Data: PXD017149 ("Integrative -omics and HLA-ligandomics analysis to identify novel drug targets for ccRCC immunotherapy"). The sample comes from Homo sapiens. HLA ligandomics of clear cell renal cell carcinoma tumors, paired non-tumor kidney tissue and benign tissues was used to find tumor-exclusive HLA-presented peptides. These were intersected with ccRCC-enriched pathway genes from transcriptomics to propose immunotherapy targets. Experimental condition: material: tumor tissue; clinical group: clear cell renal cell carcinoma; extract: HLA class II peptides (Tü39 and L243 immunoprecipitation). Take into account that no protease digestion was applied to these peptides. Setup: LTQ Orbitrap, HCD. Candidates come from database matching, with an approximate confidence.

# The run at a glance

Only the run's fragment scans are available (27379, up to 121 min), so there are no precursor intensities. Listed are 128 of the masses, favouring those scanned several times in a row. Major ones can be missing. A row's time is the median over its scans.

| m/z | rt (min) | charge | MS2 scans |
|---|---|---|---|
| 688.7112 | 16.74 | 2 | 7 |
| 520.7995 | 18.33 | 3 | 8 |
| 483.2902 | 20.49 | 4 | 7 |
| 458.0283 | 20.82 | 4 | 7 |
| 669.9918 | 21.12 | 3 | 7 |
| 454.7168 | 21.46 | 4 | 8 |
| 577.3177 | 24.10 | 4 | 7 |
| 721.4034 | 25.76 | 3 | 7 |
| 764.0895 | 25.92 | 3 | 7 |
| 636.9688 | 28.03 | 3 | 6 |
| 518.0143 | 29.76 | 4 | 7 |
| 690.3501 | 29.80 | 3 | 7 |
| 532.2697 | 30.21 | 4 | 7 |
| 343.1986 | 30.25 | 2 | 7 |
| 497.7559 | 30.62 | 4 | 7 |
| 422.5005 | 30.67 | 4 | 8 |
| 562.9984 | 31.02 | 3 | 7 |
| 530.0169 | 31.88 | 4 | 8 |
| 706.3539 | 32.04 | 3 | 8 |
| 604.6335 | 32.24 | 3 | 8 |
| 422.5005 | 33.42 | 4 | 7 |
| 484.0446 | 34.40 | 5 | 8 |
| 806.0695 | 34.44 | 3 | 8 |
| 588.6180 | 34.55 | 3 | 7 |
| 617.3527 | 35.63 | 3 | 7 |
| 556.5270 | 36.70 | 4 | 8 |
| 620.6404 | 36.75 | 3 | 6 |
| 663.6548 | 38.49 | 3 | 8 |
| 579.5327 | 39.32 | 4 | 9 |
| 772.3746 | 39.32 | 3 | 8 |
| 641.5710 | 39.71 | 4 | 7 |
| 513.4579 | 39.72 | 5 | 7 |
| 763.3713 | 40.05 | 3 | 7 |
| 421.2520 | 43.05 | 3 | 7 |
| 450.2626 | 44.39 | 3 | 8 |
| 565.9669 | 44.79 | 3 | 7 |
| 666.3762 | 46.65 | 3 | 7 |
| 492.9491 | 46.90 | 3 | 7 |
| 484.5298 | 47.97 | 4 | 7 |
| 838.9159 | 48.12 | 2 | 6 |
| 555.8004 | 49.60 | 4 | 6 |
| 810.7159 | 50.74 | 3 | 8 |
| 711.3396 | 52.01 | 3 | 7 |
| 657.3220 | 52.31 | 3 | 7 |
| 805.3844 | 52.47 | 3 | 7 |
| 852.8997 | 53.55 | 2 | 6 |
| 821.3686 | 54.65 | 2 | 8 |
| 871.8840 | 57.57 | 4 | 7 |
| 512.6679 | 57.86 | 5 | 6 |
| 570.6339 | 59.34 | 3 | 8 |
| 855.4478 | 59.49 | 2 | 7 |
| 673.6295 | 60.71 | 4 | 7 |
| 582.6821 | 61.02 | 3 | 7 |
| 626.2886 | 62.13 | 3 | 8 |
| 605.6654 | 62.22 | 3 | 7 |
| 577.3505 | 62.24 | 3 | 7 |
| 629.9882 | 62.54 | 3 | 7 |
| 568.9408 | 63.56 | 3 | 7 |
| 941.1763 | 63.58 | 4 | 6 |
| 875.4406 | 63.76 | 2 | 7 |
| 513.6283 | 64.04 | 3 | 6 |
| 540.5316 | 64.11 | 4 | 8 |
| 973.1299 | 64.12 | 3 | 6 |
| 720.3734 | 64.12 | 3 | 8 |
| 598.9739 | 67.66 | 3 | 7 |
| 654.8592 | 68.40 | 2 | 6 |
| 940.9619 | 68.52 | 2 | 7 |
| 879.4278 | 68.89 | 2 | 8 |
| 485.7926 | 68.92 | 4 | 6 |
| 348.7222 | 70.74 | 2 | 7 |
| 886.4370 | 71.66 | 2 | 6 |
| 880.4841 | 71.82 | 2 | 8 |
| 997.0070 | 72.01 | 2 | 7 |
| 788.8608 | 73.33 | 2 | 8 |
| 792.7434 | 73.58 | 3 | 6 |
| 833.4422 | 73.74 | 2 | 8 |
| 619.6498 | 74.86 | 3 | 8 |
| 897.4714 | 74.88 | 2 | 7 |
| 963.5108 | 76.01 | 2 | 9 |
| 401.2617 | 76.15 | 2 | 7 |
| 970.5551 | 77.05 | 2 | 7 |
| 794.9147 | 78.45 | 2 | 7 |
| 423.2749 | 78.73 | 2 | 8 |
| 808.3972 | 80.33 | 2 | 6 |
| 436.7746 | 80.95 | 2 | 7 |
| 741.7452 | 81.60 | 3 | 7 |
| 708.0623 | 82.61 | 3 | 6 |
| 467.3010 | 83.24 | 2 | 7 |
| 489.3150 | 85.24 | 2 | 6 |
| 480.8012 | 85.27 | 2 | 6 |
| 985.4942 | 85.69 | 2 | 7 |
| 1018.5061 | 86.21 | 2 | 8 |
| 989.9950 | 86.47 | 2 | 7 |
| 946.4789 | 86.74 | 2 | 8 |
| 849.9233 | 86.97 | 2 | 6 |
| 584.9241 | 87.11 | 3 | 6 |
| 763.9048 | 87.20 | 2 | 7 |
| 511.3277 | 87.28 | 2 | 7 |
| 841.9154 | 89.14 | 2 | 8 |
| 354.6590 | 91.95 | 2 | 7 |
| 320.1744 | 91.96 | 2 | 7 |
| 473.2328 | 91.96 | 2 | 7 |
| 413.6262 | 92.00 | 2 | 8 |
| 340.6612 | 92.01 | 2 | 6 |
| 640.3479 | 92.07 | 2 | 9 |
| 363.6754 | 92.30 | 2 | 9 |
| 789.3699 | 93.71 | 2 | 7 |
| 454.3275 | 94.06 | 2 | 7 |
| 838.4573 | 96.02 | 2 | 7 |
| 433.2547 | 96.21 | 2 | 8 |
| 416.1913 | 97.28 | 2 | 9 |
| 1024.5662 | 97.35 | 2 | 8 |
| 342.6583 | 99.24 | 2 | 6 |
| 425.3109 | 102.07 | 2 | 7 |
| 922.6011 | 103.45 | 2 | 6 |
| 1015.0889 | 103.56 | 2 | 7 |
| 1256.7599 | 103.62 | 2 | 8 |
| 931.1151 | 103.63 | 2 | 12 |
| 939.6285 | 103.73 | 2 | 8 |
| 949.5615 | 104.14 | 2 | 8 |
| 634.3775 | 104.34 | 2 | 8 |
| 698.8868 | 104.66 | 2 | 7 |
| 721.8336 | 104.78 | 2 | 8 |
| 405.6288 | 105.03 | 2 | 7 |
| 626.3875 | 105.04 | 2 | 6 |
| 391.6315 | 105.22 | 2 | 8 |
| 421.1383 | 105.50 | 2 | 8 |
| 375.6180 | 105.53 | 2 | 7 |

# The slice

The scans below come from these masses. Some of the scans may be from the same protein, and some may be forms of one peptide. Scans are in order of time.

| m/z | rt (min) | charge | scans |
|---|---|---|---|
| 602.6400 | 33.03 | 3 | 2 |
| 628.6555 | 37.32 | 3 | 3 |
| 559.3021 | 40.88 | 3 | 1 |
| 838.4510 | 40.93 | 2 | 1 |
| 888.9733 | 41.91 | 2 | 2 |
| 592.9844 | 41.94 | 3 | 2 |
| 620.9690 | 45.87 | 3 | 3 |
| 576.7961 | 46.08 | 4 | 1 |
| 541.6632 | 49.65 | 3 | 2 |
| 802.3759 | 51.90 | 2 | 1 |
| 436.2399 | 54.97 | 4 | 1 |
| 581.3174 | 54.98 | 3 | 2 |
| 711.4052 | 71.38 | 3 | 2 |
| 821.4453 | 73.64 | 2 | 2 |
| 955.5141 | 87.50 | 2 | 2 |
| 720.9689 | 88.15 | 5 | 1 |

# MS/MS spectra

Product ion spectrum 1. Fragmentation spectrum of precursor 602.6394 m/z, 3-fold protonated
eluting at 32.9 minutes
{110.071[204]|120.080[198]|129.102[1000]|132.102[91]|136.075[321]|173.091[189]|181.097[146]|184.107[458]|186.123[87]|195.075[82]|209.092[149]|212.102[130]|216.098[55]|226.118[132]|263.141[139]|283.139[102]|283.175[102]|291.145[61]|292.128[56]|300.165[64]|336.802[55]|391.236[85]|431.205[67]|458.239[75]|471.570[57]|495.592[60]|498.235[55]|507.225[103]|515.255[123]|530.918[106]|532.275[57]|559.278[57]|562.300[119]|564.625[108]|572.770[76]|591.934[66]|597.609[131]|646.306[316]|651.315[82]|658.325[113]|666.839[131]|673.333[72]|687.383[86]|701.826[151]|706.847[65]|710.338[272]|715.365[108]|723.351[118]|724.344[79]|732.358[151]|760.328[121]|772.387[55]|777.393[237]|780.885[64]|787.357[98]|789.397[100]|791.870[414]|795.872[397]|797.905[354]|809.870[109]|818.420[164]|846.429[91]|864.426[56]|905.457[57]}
Leading candidate: NPPGKKEFMSQGNKML
Match confidence: 0.99
Not ruled out: -
From: Complement C1r subcomponent (C1R, P00736)
Peak annotations:
{110.071[204] unknown|120.080[198] immonium F|129.102[1000] unknown|132.102[91] y1|136.075[321] unknown|173.091[189] unknown|181.097[146] unknown|184.107[458] a2|186.123[87] unknown|195.075[82] b2-17|209.092[149] unknown|212.102[130] b2|216.098[55] unknown|226.118[132] unknown|263.141[139] y2|283.139[102] unknown|283.175[102] int(PGK)|291.145[61] b3-18|292.128[56] b3-17|300.165[64] int(GNK)|336.802[55] unknown|391.236[85] y3|431.205[67] int(GNKM)|458.239[75] unknown|471.570[57] unknown|495.592[60] unknown|498.235[55] unknown|507.225[103] unknown|515.255[123] unknown|530.918[106] unknown|532.275[57] y14^3|559.278[57] unknown|562.300[119] y5|564.625[108] y15^3|572.770[76] unknown|591.934[66] unknown|597.609[131] unknown|646.306[316] unknown|651.315[82] b12^2|658.325[113] unknown|666.839[131] unknown|673.333[72] y6-17|687.383[86] int(PGKKEF)|701.826[151] unknown|706.847[65] unknown|710.338[272] unknown|715.365[108] unknown|723.351[118] unknown|724.344[79] unknown|732.358[151] unknown|760.328[121] unknown|772.387[55] b14^2|777.393[237] y7|780.885[64] unknown|787.357[98] unknown|789.397[100] y14-17^2|791.870[414] unknown|795.872[397] unknown|797.905[354] y14^2|809.870[109] unknown|818.420[164] unknown|846.429[91] y15^2|864.426[56] unknown|905.457[57] unknown}

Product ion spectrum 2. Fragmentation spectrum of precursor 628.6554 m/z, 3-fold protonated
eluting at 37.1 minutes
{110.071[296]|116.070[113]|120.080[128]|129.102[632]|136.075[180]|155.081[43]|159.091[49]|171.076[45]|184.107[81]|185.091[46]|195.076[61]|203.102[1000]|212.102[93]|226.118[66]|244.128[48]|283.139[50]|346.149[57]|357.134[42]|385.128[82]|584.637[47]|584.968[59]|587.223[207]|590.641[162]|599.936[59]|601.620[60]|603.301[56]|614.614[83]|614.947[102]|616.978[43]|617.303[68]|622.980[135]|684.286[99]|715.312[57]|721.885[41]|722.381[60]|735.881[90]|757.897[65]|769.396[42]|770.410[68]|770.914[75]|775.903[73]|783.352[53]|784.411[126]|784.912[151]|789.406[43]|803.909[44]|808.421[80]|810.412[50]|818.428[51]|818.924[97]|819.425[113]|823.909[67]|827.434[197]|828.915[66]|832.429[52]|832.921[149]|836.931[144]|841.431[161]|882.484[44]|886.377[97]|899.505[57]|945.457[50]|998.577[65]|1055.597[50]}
Leading candidate: NPGTFRILVGNKGCSHPS
Match confidence: 0.99
Not ruled out: -
From: von Willebrand factor (VWF, P04275)
Peak annotations:
{110.071[296] immonium H|116.070[113] unknown|120.080[128] immonium F|129.102[632] unknown|136.075[180] unknown|155.081[43] int(PG)|159.091[49] unknown|171.076[45] unknown|184.107[81] a2|185.091[46] y2-18|195.076[61] b2-17|203.102[1000] y2|212.102[93] b2|226.118[66] unknown|244.128[48] unknown|283.139[50] unknown|346.149[57] unknown|357.134[42] unknown|385.128[82] int(GCSH)|584.637[47] unknown|584.968[59] unknown|587.223[207] y6|590.641[162] y17^3|599.936[59] unknown|601.620[60] unknown|603.301[56] unknown|614.614[83] unknown|614.947[102] unknown|616.978[43] unknown|617.303[68] unknown|622.980[135] parent-17^3|684.286[99] unknown|715.312[57] y7|721.885[41] unknown|722.381[60] unknown|735.881[90] unknown|757.897[65] y14^2|769.396[42] b7-17|770.410[68] unknown|770.914[75] unknown|775.903[73] unknown|783.352[53] unknown|784.411[126] unknown|784.912[151] unknown|789.406[43] unknown|803.909[44] unknown|808.421[80] y15^2|810.412[50] unknown|818.428[51] unknown|818.924[97] unknown|819.425[113] unknown|823.909[67] unknown|827.434[197] unknown|828.915[66] unknown|832.429[52] b16-18^2|832.921[149] b16-17^2|836.931[144] y16^2|841.431[161] b16^2|882.484[44] b8-17|886.377[97] y9|899.505[57] b8|945.457[50] unknown|998.577[65] b9|1055.597[50] b10}

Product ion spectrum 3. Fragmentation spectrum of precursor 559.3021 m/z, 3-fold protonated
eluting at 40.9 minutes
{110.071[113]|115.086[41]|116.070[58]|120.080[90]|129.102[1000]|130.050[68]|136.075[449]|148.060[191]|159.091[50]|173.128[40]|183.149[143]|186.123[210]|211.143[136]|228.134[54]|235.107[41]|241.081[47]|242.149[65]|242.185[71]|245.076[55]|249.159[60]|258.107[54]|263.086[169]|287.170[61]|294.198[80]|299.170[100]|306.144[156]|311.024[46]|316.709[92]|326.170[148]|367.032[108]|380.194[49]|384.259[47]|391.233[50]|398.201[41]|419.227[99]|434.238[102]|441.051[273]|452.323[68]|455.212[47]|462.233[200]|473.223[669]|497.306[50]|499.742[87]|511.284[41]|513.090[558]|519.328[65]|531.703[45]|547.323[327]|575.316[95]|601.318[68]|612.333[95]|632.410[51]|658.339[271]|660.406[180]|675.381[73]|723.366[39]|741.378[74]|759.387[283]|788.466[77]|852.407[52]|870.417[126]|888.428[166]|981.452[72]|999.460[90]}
Leading candidate: IKAAYLQETGKPLDE
Match confidence: 0.99
Not ruled out: -
From: Annexin A1 (ANXA1, P04083)
Peak annotations:
{110.071[113] unknown|115.086[41] unknown|116.070[58] unknown|120.080[90] unknown|129.102[1000] unknown|130.050[68] y1-18|136.075[449] immonium Y|148.060[191] y1|159.091[50] unknown|173.128[40] unknown|183.149[143] int(PL-28)|186.123[210] int(GK)|211.143[136] int(PL)|228.134[54] unknown|235.107[41] int(AY)|241.081[47] unknown|242.149[65] int(LQ)|242.185[71] b2|245.076[55] y2-18|249.159[60] unknown|258.107[54] int(QE)|263.086[169] y2|287.170[61] int(TGK)|294.198[80] unknown|299.170[100] unknown|306.144[156] int(AAY)|311.024[46] unknown|316.709[92] unknown|326.170[148] int(PLD)|367.032[108] unknown|380.194[49] y7^2|384.259[47] b4|391.233[50] unknown|398.201[41] unknown|419.227[99] int(AAYL)|434.238[102] int(KAAY)|441.051[273] unknown|452.323[68] unknown|455.212[47] y4-18|462.233[200] unknown|473.223[669] y4|497.306[50] unknown|499.742[87] y9-18^2|511.284[41] unknown|513.090[558] unknown|519.328[65] a5|531.703[45] unknown|547.323[327] b5|575.316[95] unknown|601.318[68] y5|612.333[95] unknown|632.410[51] a6|658.339[271] y6|660.406[180] b6|675.381[73] unknown|723.366[39] unknown|741.378[74] y7-18|759.387[283] y7|788.466[77] b7|852.407[52] unknown|870.417[126] y8-18|888.428[166] y8|981.452[72] unknown|999.460[90] y9-17}

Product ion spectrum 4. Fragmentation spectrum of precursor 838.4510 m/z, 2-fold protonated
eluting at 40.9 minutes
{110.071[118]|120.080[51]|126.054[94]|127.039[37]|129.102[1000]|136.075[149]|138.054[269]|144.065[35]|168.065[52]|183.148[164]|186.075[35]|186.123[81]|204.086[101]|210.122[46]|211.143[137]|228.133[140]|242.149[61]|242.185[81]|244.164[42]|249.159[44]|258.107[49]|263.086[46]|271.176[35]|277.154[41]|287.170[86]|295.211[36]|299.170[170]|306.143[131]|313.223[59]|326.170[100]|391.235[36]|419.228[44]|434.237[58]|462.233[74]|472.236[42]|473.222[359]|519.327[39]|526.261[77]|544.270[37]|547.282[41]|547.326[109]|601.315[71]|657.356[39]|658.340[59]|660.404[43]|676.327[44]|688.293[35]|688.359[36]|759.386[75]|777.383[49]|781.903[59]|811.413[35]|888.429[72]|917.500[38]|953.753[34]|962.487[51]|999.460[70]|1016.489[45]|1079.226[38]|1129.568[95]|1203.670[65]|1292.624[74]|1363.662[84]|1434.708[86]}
Same neutral mass as scan 3, in a different charge state and at about the same time. Shared peaks include that scan's b5, b6, y2, y4, y5, y6, y7 and y8.
Leading candidate: IKAAYLQETGKPLDE
Match confidence: 0.99
Not ruled out: -
From: Annexin A1 (ANXA1, P04083)
Peak annotations:
{110.071[118] unknown|120.080[51] unknown|126.054[94] unknown|127.039[37] unknown|129.102[1000] unknown|136.075[149] immonium Y|138.054[269] unknown|144.065[35] unknown|168.065[52] unknown|183.148[164] unknown|186.075[35] unknown|186.123[81] unknown|204.086[101] unknown|210.122[46] unknown|211.143[137] unknown|228.133[140] unknown|242.149[61] unknown|242.185[81] b2|244.164[42] unknown|249.159[44] unknown|258.107[49] unknown|263.086[46] y2|271.176[35] int(KAA)|277.154[41] unknown|287.170[86] int(TGK)|295.211[36] b3-18|299.170[170] unknown|306.143[131] int(AAY)|313.223[59] b3|326.170[100] int(PLD)|391.235[36] unknown|419.228[44] int(AAYL)|434.237[58] int(KAAY)|462.233[74] unknown|472.236[42] int(LQET)|473.222[359] y4|519.327[39] a5|526.261[77] unknown|544.270[37] unknown|547.282[41] unknown|547.326[109] b5|601.315[71] y5|657.356[39] unknown|658.340[59] y6|660.404[43] b6|676.327[44] unknown|688.293[35] unknown|688.359[36] unknown|759.386[75] y7|777.383[49] unknown|781.903[59] y14^2|811.413[35] unknown|888.429[72] y8|917.500[38] b8|953.753[34] unknown|962.487[51] unknown|999.460[70] y9-17|1016.489[45] y9|1079.226[38] unknown|1129.568[95] y10|1203.670[65] b11|1292.624[74] y11|1363.662[84] y12|1434.708[86] y13}

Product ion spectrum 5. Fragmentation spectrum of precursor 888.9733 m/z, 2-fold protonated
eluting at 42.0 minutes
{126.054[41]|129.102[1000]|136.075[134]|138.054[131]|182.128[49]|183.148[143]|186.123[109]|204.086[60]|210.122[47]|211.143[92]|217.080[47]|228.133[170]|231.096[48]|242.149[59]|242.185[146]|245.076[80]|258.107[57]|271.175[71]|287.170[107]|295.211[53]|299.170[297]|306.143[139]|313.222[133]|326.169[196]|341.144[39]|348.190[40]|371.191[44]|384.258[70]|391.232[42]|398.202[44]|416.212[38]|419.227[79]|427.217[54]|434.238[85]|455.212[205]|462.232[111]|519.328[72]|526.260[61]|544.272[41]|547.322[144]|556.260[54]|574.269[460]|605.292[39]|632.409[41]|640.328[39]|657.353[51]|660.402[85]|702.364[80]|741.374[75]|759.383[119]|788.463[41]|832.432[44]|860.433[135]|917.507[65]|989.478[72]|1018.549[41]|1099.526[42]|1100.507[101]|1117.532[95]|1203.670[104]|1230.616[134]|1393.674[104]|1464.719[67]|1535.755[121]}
Compared with scan 4, the neutral mass is about 101.04 Da heavier. The peaks in common include that scan's b2, b3, b5, b6, b8 and b11. Moved by the same mass: that scan's y4 to 574.269 (y5 here), y5 to 702.364 (y6 here), y6 to 759.383 (y7 here), y7 to 860.433 (y8 here), y8 to 989.478 (y9 here).
Leading candidate: IKAAYLQETGKPLDET
Match confidence: 0.99
Not ruled out: -
From: Annexin A1 (ANXA1, P04083)
Peak annotations:
{126.054[41] unknown|129.102[1000] unknown|136.075[134] immonium Y|138.054[131] unknown|182.128[49] unknown|183.148[143] int(PL-28)|186.123[109] int(GK)|204.086[60] unknown|210.122[47] unknown|211.143[92] int(PL)|217.080[47] int(DE-28)|228.133[170] unknown|231.096[48] y2-18|242.149[59] int(LQ)|242.185[146] b2|245.076[80] int(DE)|258.107[57] int(QE)|271.175[71] int(KAA)|287.170[107] int(TGK)|295.211[53] b3-18|299.170[297] unknown|306.143[139] int(AAY)|313.222[133] b3|326.169[196] int(PLD)|341.144[39] unknown|348.190[40] int(AYL)|371.191[44] int(LQE)|384.258[70] b4|391.232[42] unknown|398.202[44] unknown|416.212[38] int(ETGK)|419.227[79] int(AAYL)|427.217[54] unknown|434.238[85] int(KAAY)|455.212[205] int(PLDE)|462.232[111] unknown|519.328[72] a5|526.260[61] unknown|544.272[41] unknown|547.322[144] b5|556.260[54] y5-18|574.269[460] y5|605.292[39] unknown|632.409[41] a6|640.328[39] unknown|657.353[51] unknown|660.402[85] b6|702.364[80] y6|741.374[75] y7-18|759.383[119] y7|788.463[41] b7|832.432[44] y15^2|860.433[135] y8|917.507[65] b8|989.478[72] y9|1018.549[41] b9|1099.526[42] y10-18|1100.507[101] y10-17|1117.532[95] y10|1203.670[104] b11|1230.616[134] y11|1393.674[104] y12|1464.719[67] y13|1535.755[121] y14}

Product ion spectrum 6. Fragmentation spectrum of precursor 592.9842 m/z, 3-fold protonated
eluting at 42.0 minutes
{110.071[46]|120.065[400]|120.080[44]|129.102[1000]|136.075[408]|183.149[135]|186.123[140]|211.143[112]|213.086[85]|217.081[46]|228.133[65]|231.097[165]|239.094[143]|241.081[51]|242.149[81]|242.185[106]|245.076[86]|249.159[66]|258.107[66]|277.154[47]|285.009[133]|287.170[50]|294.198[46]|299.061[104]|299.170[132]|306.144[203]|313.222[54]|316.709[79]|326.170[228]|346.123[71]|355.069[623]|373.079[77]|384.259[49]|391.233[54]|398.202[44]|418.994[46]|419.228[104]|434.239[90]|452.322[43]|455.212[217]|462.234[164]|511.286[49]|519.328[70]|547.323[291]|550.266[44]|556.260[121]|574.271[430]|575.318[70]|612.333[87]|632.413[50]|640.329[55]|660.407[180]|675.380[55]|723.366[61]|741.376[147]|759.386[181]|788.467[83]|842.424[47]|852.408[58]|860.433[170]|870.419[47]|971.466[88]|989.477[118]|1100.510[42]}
Same neutral mass as scan 5, at another charge and at about the same time. Shared peaks include that scan's b4, b5, b6, b7, y5, y7, y8 and y9.
Leading candidate: IKAAYLQETGKPLDET
Match confidence: 0.99
Not ruled out: -
From: Annexin A1 (ANXA1, P04083)
Peak annotations:
{110.071[46] unknown|120.065[400] y1|120.080[44] unknown|129.102[1000] unknown|136.075[408] immonium Y|183.149[135] unknown|186.123[140] unknown|211.143[112] unknown|213.086[85] unknown|217.081[46] unknown|228.133[65] unknown|231.097[165] y2-18|239.094[143] unknown|241.081[51] unknown|242.149[81] unknown|242.185[106] b2|245.076[86] unknown|249.159[66] unknown|258.107[66] unknown|277.154[47] unknown|285.009[133] unknown|287.170[50] int(TGK)|294.198[46] unknown|299.061[104] unknown|299.170[132] unknown|306.144[203] int(AAY)|313.222[54] b3|316.709[79] unknown|326.170[228] int(PLD)|346.123[71] y3-18|355.069[623] unknown|373.079[77] unknown|384.259[49] b4|391.233[54] unknown|398.202[44] unknown|418.994[46] unknown|419.228[104] int(AAYL)|434.239[90] int(KAAY)|452.322[43] unknown|455.212[217] int(PLDE)|462.234[164] unknown|511.286[49] unknown|519.328[70] a5|547.323[291] b5|550.266[44] y10-18^2|556.260[121] y5-18|574.271[430] y5|575.318[70] unknown|612.333[87] unknown|632.413[50] a6|640.329[55] unknown|660.407[180] b6|675.380[55] unknown|723.366[61] unknown|741.376[147] y7-18|759.386[181] y7|788.467[83] b7|842.424[47] y8-18|852.408[58] unknown|860.433[170] y8|870.419[47] unknown|971.466[88] y9-18|989.477[118] y9|1100.510[42] y10-17}

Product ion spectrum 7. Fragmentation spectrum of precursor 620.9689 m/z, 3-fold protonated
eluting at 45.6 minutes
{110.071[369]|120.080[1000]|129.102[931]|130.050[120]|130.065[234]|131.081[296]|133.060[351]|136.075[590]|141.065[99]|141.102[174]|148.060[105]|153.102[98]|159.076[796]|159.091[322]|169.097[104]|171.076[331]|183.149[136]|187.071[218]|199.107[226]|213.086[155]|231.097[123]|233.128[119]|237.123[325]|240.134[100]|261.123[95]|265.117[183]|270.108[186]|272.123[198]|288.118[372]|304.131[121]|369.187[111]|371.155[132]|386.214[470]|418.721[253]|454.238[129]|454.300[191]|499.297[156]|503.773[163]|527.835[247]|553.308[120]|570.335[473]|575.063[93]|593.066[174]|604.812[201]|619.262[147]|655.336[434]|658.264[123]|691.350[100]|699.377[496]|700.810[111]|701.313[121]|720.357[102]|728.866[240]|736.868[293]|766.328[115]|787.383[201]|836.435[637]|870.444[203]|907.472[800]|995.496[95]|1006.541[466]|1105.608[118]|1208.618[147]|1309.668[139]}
Leading candidate: TGETYTCVVAHEALPNR
Match confidence: 0.99
Not ruled out: -
From: Immunoglobulin heavy constant mu (IGHM, P01871)
Peak annotations:
{110.071[369] immonium H|120.080[1000] unknown|129.102[931] unknown|130.050[120] unknown|130.065[234] unknown|131.081[296] a2|133.060[351] unknown|136.075[590] immonium Y|141.065[99] b2-18|141.102[174] unknown|148.060[105] unknown|153.102[98] unknown|159.076[796] b2|159.091[322] unknown|169.097[104] unknown|171.076[331] unknown|183.149[136] unknown|187.071[218] int(GE)|199.107[226] unknown|213.086[155] int(ET-18)|231.097[123] int(ET)|233.128[119] unknown|237.123[325] int(TY-28)|240.134[100] unknown|261.123[95] unknown|265.117[183] int(TY)|270.108[186] b3-18|272.123[198] unknown|288.118[372] b3|304.131[121] int(TCV)|369.187[111] y3-17|371.155[132] b4-18|386.214[470] y3|418.721[253] y7^2|454.238[129] y8^2|454.300[191] unknown|499.297[156] y4|503.773[163] y9^2|527.835[247] unknown|553.308[120] y10^2|570.335[473] y5|575.063[93] unknown|593.066[174] unknown|604.812[201] y11^2|619.262[147] unknown|655.336[434] y12^2|658.264[123] unknown|691.350[100] unknown|699.377[496] y6|700.810[111] unknown|701.313[121] unknown|720.357[102] unknown|728.866[240] unknown|736.868[293] y13^2|766.328[115] unknown|787.383[201] unknown|836.435[637] y7|870.444[203] unknown|907.472[800] y8|995.496[95] unknown|1006.541[466] y9|1105.608[118] y10|1208.618[147] y11|1309.668[139] y12}

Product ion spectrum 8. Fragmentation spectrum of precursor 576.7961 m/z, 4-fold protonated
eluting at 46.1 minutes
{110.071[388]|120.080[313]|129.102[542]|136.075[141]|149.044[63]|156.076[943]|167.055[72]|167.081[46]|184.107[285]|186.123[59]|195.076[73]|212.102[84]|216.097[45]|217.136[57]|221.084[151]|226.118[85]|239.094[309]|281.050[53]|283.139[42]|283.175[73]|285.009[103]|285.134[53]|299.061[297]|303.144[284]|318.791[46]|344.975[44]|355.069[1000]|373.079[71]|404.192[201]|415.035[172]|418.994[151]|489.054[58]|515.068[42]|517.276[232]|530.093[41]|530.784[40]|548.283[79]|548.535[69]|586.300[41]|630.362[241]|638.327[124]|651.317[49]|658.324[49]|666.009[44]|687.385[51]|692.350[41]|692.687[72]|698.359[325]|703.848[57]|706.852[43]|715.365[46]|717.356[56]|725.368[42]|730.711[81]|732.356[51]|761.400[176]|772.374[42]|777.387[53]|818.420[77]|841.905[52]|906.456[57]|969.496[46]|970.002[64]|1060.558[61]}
Relative to scan 1, this peptide measures about 498.26 Da heavier. The peaks in common include that scan's b2 and b12^2. Moved by the same mass, divided by the ion's charge: scan 1's y1 to 630.362 (y5 here), y2 to 761.400 (y6 here), y5 to 1060.558 (y9 here), y14^3 to 698.359 (y18^3 here), y15^3 to 730.711 (y19^3 here).
Leading candidate: NPPGKKEFMSQGNKMLLTFH
Match confidence: 0.99
Not ruled out: -
From: Complement C1r subcomponent (C1R, P00736)
Peak annotations:
{110.071[388] immonium H|120.080[313] immonium F|129.102[542] unknown|136.075[141] unknown|149.044[63] unknown|156.076[943] y1|167.055[72] unknown|167.081[46] unknown|184.107[285] a2|186.123[59] int(GK)|195.076[73] b2-17|212.102[84] b2|216.097[45] int(SQ)|217.136[57] unknown|221.084[151] unknown|226.118[85] unknown|239.094[309] unknown|281.050[53] unknown|283.139[42] unknown|283.175[73] int(PGK)|285.009[103] unknown|285.134[53] y2-18|299.061[297] unknown|303.144[284] y2|318.791[46] unknown|344.975[44] unknown|355.069[1000] unknown|373.079[71] unknown|404.192[201] y3|415.035[172] unknown|418.994[151] unknown|489.054[58] unknown|515.068[42] unknown|517.276[232] y4|530.093[41] unknown|530.784[40] y9^2|548.283[79] y19^4|548.535[69] y19^4 13C|586.300[41] y10-17^2|630.362[241] y5|638.327[124] y11^2|651.317[49] b12^2|658.324[49] unknown|666.009[44] y17^3|687.385[51] int(PGKKEF)|692.350[41] unknown|692.687[72] unknown|698.359[325] y18^3|703.848[57] y12^2|706.852[43] unknown|715.365[46] unknown|717.356[56] unknown|725.368[42] unknown|730.711[81] y19^3|732.356[51] unknown|761.400[176] y6|772.374[42] unknown|777.387[53] y13^2|818.420[77] unknown|841.905[52] y14^2|906.456[57] unknown|969.496[46] unknown|970.002[64] y16^2|1060.558[61] y9}

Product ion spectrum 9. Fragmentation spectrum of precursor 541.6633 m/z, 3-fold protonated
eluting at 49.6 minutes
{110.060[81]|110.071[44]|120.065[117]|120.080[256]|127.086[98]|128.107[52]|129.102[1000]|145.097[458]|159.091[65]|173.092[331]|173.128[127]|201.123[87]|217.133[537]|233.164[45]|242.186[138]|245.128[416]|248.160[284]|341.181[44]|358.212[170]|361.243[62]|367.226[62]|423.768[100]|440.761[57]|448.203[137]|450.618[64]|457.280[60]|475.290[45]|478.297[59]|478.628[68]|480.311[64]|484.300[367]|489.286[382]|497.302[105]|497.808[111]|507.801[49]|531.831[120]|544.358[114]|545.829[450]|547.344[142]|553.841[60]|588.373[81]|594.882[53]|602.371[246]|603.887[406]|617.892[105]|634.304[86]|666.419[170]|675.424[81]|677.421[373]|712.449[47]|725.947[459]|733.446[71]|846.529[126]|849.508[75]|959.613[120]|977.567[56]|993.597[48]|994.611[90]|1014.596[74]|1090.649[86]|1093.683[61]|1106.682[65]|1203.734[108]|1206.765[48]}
Leading candidate: ATPFLVVRHQLLKT
Match confidence: 0.99
Not ruled out: -
From: Cytochrome c oxidase subunit 7C, mitochondrial (COX7C, P15954)
Peak annotations:
{110.060[81] unknown|110.071[44] immonium H|120.065[117] y1|120.080[256] immonium F|127.086[98] unknown|128.107[52] unknown|129.102[1000] unknown|145.097[458] a2|159.091[65] unknown|173.092[331] b2|173.128[127] unknown|201.123[87] unknown|217.133[537] unknown|233.164[45] unknown|242.186[138] unknown|245.128[416] unknown|248.160[284] y2|341.181[44] unknown|358.212[170] int(PFL)|361.243[62] y3|367.226[62] unknown|423.768[100] unknown|440.761[57] unknown|448.203[137] unknown|450.618[64] unknown|457.280[60] int(PFLV)|475.290[45] unknown|478.297[59] unknown|478.628[68] unknown|480.311[64] unknown|484.300[367] y12^3|489.286[382] unknown|497.302[105] unknown|497.808[111] y8^2|507.801[49] unknown|531.831[120] unknown|544.358[114] unknown|545.829[450] unknown|547.344[142] y9^2|553.841[60] unknown|588.373[81] unknown|594.882[53] y10-18^2|602.371[246] unknown|603.887[406] y10^2|617.892[105] unknown|634.304[86] unknown|666.419[170] unknown|675.424[81] unknown|677.421[373] y11^2|712.449[47] int(PFLVVR)|725.947[459] y12^2|733.446[71] unknown|846.529[126] unknown|849.508[75] unknown|959.613[120] unknown|977.567[56] unknown|993.597[48] unknown|994.611[90] y8|1014.596[74] unknown|1090.649[86] unknown|1093.683[61] y9|1106.682[65] unknown|1203.734[108] unknown|1206.765[48] y10}

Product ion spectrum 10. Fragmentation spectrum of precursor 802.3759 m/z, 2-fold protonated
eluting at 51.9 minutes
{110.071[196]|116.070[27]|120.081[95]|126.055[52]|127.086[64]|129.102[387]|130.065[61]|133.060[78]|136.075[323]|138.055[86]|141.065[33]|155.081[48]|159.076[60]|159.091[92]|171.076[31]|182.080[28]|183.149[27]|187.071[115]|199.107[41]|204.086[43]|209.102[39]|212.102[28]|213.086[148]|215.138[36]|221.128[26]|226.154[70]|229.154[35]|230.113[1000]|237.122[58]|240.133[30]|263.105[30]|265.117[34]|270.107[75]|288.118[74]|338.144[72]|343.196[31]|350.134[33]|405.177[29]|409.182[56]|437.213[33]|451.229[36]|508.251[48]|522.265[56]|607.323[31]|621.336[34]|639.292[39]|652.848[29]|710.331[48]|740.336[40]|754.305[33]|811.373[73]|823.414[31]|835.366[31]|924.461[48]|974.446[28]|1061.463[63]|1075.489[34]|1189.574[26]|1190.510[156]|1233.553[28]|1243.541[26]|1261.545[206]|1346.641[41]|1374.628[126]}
Leading candidate: GETYTCVVAHEALPN
Match confidence: 0.99
Not ruled out: -
From: Immunoglobulin heavy constant mu (IGHM, P01871)
Peak annotations:
{110.071[196] immonium H|116.070[27] unknown|120.081[95] unknown|126.055[52] unknown|127.086[64] unknown|129.102[387] unknown|130.065[61] unknown|133.060[78] y1|136.075[323] immonium Y|138.055[86] unknown|141.065[33] unknown|155.081[48] unknown|159.076[60] a2|159.091[92] unknown|171.076[31] unknown|182.080[28] unknown|183.149[27] unknown|187.071[115] b2|199.107[41] unknown|204.086[43] unknown|209.102[39] int(AH)|212.102[28] y2-18|213.086[148] y2-17|215.138[36] unknown|221.128[26] unknown|226.154[70] unknown|229.154[35] unknown|230.113[1000] y2|237.122[58] int(TY-28)|240.133[30] unknown|263.105[30] unknown|265.117[34] int(TY)|270.107[75] b3-18|288.118[74] b3|338.144[72] int(AHE)|343.196[31] y3|350.134[33] unknown|405.177[29] unknown|409.182[56] int(AHEA)|437.213[33] int(VAHE)|451.229[36] int(HEAL)|508.251[48] unknown|522.265[56] unknown|607.323[31] unknown|621.336[34] unknown|639.292[39] unknown|652.848[29] unknown|710.331[48] unknown|740.336[40] unknown|754.305[33] b7|811.373[73] unknown|823.414[31] unknown|835.366[31] b8-18|924.461[48] unknown|974.446[28] unknown|1061.463[63] b10|1075.489[34] unknown|1189.574[26] unknown|1190.510[156] b11|1233.553[28] a12|1243.541[26] b12-18|1261.545[206] b12|1346.641[41] a13|1374.628[126] b13}

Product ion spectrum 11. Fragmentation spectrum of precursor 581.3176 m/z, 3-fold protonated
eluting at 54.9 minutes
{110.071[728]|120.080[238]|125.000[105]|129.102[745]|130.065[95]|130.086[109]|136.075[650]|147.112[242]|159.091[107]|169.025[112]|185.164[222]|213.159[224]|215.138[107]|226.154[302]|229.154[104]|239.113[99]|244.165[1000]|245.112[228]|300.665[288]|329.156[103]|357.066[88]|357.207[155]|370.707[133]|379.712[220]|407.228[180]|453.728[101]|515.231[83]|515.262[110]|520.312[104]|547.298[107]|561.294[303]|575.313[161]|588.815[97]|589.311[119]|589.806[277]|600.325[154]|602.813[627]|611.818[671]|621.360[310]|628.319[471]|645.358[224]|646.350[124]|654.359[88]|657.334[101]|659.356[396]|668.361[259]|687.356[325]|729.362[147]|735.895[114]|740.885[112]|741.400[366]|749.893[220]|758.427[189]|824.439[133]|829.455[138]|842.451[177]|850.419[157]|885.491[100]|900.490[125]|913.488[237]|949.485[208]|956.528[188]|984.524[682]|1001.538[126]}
Leading candidate: GDRWILTAAHTLYPK
Match confidence: 0.70
Not ruled out: GDRWILTAAHTIYPK (0.30)
From: Complement C1r subcomponent (C1R, P00736) (or a close relative)
Peak annotations for the leading candidate:
{110.071[728] immonium H|120.080[238] unknown|125.000[105] unknown|129.102[745] y1-18|130.065[95] unknown|130.086[109] y1-17|136.075[650] immonium Y|147.112[242] y1|159.091[107] immonium W|169.025[112] unknown|185.164[222] unknown|213.159[224] unknown|215.138[107] int(LT)|226.154[302] y2-18|229.154[104] unknown|239.113[99] int(HT)|244.165[1000] y2|245.112[228] unknown|300.665[288] unknown|329.156[103] b3|357.066[88] unknown|357.207[155] unknown|370.707[133] y6-18^2|379.712[220] y6^2|407.228[180] y3|453.728[101] unknown|515.231[83] b4|515.262[110] int(HTLY)|520.312[104] y4|547.298[107] unknown|561.294[303] b10^2|575.313[161] parent-18^3|588.815[97] unknown|589.311[119] unknown|589.806[277] unknown|600.325[154] a5|602.813[627] b11-18^2|611.818[671] b11^2|621.360[310] y5|628.319[471] b5|645.358[224] unknown|646.350[124] unknown|654.359[88] unknown|657.334[101] unknown|659.356[396] b12-18^2|668.361[259] b12^2|687.356[325] unknown|729.362[147] unknown|735.895[114] unknown|740.885[112] b13-18^2|741.400[366] b6|749.893[220] b13^2|758.427[189] unknown|824.439[133] b7-18|829.455[138] y7|842.451[177] b7|850.419[157] unknown|885.491[100] a8|900.490[125] y8|913.488[237] b8|949.485[208] unknown|956.528[188] a9|984.524[682] b9|1001.538[126] y9}

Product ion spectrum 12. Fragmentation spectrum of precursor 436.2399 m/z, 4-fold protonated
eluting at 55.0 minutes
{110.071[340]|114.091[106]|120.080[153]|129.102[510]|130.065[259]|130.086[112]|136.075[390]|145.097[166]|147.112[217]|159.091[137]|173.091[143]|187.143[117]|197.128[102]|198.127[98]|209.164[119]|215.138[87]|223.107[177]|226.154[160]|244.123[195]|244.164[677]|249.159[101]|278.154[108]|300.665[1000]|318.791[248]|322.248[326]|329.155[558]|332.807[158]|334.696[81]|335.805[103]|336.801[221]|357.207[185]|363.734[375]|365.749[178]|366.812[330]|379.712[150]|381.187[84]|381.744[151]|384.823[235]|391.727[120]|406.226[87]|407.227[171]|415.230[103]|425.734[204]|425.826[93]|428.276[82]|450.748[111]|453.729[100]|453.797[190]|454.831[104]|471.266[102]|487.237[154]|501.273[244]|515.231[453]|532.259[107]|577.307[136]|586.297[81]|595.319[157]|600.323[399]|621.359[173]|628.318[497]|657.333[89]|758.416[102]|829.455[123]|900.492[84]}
Leading candidate: GDRWILTAAHTLYPK
Match confidence: 0.70
Not ruled out: GDRWILTAAHTIYPK (0.30)
From: Complement C1r subcomponent (C1R, P00736) (or a close relative)
Peak annotations for the leading candidate:
{110.071[340] immonium H|114.091[106] unknown|120.080[153] unknown|129.102[510] y1-18|130.065[259] unknown|130.086[112] y1-17|136.075[390] immonium Y|145.097[166] unknown|147.112[217] y1|159.091[137] immonium W|173.091[143] unknown|187.143[117] unknown|197.128[102] unknown|198.127[98] unknown|209.164[119] unknown|215.138[87] unknown|223.107[177] unknown|226.154[160] y2-18|244.123[195] unknown|244.164[677] y2|249.159[101] unknown|278.154[108] unknown|300.665[1000] unknown|318.791[248] unknown|322.248[326] unknown|329.155[558] b3|332.807[158] unknown|334.696[81] unknown|335.805[103] unknown|336.801[221] unknown|357.207[185] unknown|363.734[375] unknown|365.749[178] unknown|366.812[330] unknown|379.712[150] y6^2|381.187[84] int(TAAH)|381.744[151] unknown|384.823[235] unknown|391.727[120] unknown|406.226[87] y7-18^2|407.227[171] y3|415.230[103] y7^2|425.734[204] unknown|425.826[93] unknown|428.276[82] unknown|450.748[111] y8^2|453.729[100] unknown|453.797[190] unknown|454.831[104] unknown|471.266[102] unknown|487.237[154] a4|501.273[244] y9^2|515.231[453] b4|532.259[107] unknown|577.307[136] unknown|586.297[81] unknown|595.319[157] unknown|600.323[399] a5|621.359[173] y5|628.318[497] b5|657.333[89] unknown|758.416[102] y6|829.455[123] y7|900.492[84] y8}

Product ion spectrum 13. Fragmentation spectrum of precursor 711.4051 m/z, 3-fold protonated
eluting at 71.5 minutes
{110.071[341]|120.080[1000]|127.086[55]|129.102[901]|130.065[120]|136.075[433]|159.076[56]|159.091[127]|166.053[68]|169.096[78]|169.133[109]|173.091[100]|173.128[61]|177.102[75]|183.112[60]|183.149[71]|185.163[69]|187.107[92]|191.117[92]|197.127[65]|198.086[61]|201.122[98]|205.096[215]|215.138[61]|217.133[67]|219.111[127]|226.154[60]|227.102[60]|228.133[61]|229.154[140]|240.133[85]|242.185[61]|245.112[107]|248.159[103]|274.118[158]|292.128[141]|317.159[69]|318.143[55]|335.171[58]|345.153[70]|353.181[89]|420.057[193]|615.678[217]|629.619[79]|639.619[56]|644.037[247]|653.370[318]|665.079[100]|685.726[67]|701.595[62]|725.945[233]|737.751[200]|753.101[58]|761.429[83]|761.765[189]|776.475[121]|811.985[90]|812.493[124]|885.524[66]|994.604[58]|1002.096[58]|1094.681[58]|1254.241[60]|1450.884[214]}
Relative to scan 9, the neutral mass is about 509.23 Da heavier. Recurring here: that scan's y2, y8 and y12^2.
Leading candidate: FGSAFATPFLVVRHQLLKT
Match confidence: 0.90
Not ruled out: -
From: Cytochrome c oxidase subunit 7C, mitochondrial (COX7C, P15954)
Peak annotations:
{110.071[341] immonium H|120.080[1000] immonium F|127.086[55] unknown|129.102[901] unknown|130.065[120] unknown|136.075[433] unknown|159.076[56] unknown|159.091[127] unknown|166.053[68] unknown|169.096[78] unknown|169.133[109] unknown|173.091[100] unknown|173.128[61] unknown|177.102[75] a2|183.112[60] unknown|183.149[71] unknown|185.163[69] unknown|187.107[92] unknown|191.117[92] unknown|197.127[65] unknown|198.086[61] unknown|201.122[98] unknown|205.096[215] b2|215.138[61] unknown|217.133[67] unknown|219.111[127] unknown|226.154[60] unknown|227.102[60] unknown|228.133[61] unknown|229.154[140] y4-17^2|240.133[85] unknown|242.185[61] unknown|245.112[107] unknown|248.159[103] y2|274.118[158] b3-18|292.128[141] b3|317.159[69] unknown|318.143[55] unknown|335.171[58] unknown|345.153[70] b4-18|353.181[89] unknown|420.057[193] unknown|615.678[217] unknown|629.619[79] unknown|639.619[56] unknown|644.037[247] unknown|653.370[318] unknown|665.079[100] unknown|685.726[67] unknown|701.595[62] unknown|725.945[233] y12^2|737.751[200] unknown|753.101[58] unknown|761.429[83] unknown|761.765[189] unknown|776.475[121] y13^2|811.985[90] y14^2|812.493[124] y14^2 13C|885.524[66] y15^2|994.604[58] y8|1002.096[58] unknown|1094.681[58] unknown|1254.241[60] unknown|1450.884[214] y12}

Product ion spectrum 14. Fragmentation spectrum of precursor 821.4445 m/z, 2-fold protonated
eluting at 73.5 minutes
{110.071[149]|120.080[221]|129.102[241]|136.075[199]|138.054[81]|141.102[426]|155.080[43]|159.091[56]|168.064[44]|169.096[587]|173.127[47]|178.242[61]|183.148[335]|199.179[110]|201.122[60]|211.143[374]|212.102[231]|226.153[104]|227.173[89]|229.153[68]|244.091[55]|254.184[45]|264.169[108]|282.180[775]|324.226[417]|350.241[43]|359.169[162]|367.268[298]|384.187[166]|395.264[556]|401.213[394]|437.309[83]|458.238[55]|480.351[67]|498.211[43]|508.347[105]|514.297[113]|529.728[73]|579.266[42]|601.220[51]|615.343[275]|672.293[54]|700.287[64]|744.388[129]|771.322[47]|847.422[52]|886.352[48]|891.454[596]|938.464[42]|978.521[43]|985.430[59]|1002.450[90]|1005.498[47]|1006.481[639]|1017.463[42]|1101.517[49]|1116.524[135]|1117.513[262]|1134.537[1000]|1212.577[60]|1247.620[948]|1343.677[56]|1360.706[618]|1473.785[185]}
Leading candidate: APILIQDFETLPRE
Match confidence: 0.99
Not ruled out: -
From: von Willebrand factor (VWF, P04275)
Peak annotations:
{110.071[149] unknown|120.080[221] immonium F|129.102[241] unknown|136.075[199] unknown|138.054[81] unknown|141.102[426] a2|155.080[43] unknown|159.091[56] unknown|168.064[44] unknown|169.096[587] b2|173.127[47] unknown|178.242[61] unknown|183.148[335] int(PI-28)|199.179[110] int(IL-28)|201.122[60] unknown|211.143[374] int(PI)|212.102[231] unknown|226.153[104] unknown|227.173[89] int(IL)|229.153[68] unknown|244.091[55] int(QD)|254.184[45] a3|264.169[108] b3-18|282.180[775] b3|324.226[417] int(PIL)|350.241[43] unknown|359.169[162] unknown|367.268[298] a4|384.187[166] y3-17|395.264[556] b4|401.213[394] y3|437.309[83] int(PILI)|458.238[55] unknown|480.351[67] a5|498.211[43] unknown|508.347[105] b5|514.297[113] y4|529.728[73] unknown|579.266[42] unknown|601.220[51] unknown|615.343[275] y5|672.293[54] unknown|700.287[64] unknown|744.388[129] y6|771.322[47] unknown|847.422[52] unknown|886.352[48] unknown|891.454[596] y7|938.464[42] unknown|978.521[43] unknown|985.430[59] unknown|1002.450[90] unknown|1005.498[47] unknown|1006.481[639] y8|1017.463[42] unknown|1101.517[49] unknown|1116.524[135] y9-18|1117.513[262] y9-17|1134.537[1000] y9|1212.577[60] unknown|1247.620[948] y10|1343.677[56] y11-17|1360.706[618] y11|1473.785[185] y12}

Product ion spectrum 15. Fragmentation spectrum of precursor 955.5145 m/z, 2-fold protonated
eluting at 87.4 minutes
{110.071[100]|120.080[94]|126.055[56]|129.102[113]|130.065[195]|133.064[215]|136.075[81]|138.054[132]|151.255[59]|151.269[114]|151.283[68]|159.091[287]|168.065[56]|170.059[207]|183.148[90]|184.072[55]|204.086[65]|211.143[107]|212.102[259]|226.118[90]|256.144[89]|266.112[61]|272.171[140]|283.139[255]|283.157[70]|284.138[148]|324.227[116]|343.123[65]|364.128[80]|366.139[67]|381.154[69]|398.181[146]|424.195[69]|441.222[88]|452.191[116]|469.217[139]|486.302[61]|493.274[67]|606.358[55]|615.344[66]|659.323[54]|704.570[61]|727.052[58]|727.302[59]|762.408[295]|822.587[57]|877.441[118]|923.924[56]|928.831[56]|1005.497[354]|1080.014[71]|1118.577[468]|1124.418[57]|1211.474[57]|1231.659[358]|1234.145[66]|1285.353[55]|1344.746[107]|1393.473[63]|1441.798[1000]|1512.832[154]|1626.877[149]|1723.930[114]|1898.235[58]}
Leading candidate: WPNAPILIQDFETLPR
Match confidence: 0.99
Not ruled out: -
From: von Willebrand factor (VWF, P04275)
Peak annotations:
{110.071[100] unknown|120.080[94] immonium F|126.055[56] unknown|129.102[113] unknown|130.065[195] unknown|133.064[215] unknown|136.075[81] unknown|138.054[132] unknown|151.255[59] unknown|151.269[114] unknown|151.283[68] unknown|159.091[287] immonium W|168.065[56] unknown|170.059[207] unknown|183.148[90] int(PI-28)|184.072[55] unknown|204.086[65] unknown|211.143[107] int(PI)|212.102[259] int(PN)|226.118[90] unknown|256.144[89] a2|266.112[61] unknown|272.171[140] y2|283.139[255] int(PNA)|283.157[70] unknown|284.138[148] b2|324.227[116] int(PIL)|343.123[65] unknown|364.128[80] unknown|366.139[67] unknown|381.154[69] b3-17|398.181[146] b3|424.195[69] unknown|441.222[88] a4|452.191[116] b4-17|469.217[139] b4|486.302[61] y4|493.274[67] int(PNAPI)|606.358[55] int(PNAPIL)|615.344[66] y5|659.323[54] unknown|704.570[61] unknown|727.052[58] unknown|727.302[59] unknown|762.408[295] y6|822.587[57] unknown|877.441[118] y7|923.924[56] unknown|928.831[56] unknown|1005.497[354] y8|1080.014[71] unknown|1118.577[468] y9|1124.418[57] unknown|1211.474[57] unknown|1231.659[358] y10|1234.145[66] unknown|1285.353[55] unknown|1344.746[107] y11|1393.473[63] unknown|1441.798[1000] y12|1512.832[154] y13|1626.877[149] y14|1723.930[114] y15|1898.235[58] unknown}

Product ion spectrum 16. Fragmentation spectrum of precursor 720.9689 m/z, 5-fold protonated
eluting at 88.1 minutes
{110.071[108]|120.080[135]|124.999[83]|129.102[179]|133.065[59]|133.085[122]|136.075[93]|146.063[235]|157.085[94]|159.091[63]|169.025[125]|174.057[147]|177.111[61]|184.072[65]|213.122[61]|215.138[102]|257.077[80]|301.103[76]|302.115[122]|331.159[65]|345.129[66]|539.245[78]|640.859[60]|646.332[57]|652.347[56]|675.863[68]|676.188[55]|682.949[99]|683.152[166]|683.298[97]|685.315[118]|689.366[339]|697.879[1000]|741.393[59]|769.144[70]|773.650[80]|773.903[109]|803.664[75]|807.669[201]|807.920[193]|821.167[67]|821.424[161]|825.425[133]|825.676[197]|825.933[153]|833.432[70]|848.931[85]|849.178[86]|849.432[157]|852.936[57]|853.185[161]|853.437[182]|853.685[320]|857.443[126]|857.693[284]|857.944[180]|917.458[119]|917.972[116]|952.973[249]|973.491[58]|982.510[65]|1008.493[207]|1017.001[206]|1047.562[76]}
Leading candidate: unassigned

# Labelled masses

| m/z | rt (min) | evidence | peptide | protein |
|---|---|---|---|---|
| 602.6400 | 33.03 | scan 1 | NPPGKKEFMSQGNKML | C1R |
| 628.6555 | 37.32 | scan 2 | NPGTFRILVGNKGCSHPS | VWF |
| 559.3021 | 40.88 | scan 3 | IKAAYLQETGKPLDE | ANXA1 |
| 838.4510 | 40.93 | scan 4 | IKAAYLQETGKPLDE | ANXA1 |
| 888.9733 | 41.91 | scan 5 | IKAAYLQETGKPLDET | ANXA1 |
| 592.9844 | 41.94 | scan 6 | IKAAYLQETGKPLDET | ANXA1 |
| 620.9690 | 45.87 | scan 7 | TGETYTCVVAHEALPNR | IGHM |
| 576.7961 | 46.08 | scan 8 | NPPGKKEFMSQGNKMLLTFH | C1R |
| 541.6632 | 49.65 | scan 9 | ATPFLVVRHQLLKT | COX7C |
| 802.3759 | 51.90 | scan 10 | GETYTCVVAHEALPN | IGHM |
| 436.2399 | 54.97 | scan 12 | GDRWILTAAHTLYPK (I or L uncertain) | C1R (or a close relative) |
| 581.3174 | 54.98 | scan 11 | GDRWILTAAHTLYPK (I or L uncertain) | C1R (or a close relative) |
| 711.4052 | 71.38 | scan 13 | FGSAFATPFLVVRHQLLKT | COX7C |
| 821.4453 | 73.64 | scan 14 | APILIQDFETLPRE | VWF |
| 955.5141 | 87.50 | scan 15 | WPNAPILIQDFETLPR | VWF |
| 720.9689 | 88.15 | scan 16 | unassigned | - |

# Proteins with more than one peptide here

- Scans 1, 8, 11 and 12: 3 peptides of Complement C1r subcomponent (C1R, P00736). These scans cover residues 98-117 and 493-507 of its 705 residues. 1 of the peptides could also come from a close relative.
- Scans 2, 14 and 15: 3 peptides of von Willebrand factor (VWF, P04275). These scans cover residues 901-918 and 1644-1660 of its 2813 residues.
- Scans 3, 4, 5 and 6: 2 peptides of Annexin A1 (ANXA1, P04083). These scans cover residues 80-95 of its 346 residues.
- Scans 7 and 10: 2 peptides of Immunoglobulin heavy constant mu (IGHM, P01871). These scans cover residues 407-423 of its 474 residues.
- Scans 9 and 13: 2 peptides of Cytochrome c oxidase subunit 7C, mitochondrial (COX7C, P15954). These scans cover residues 45-63 of its 63 residues.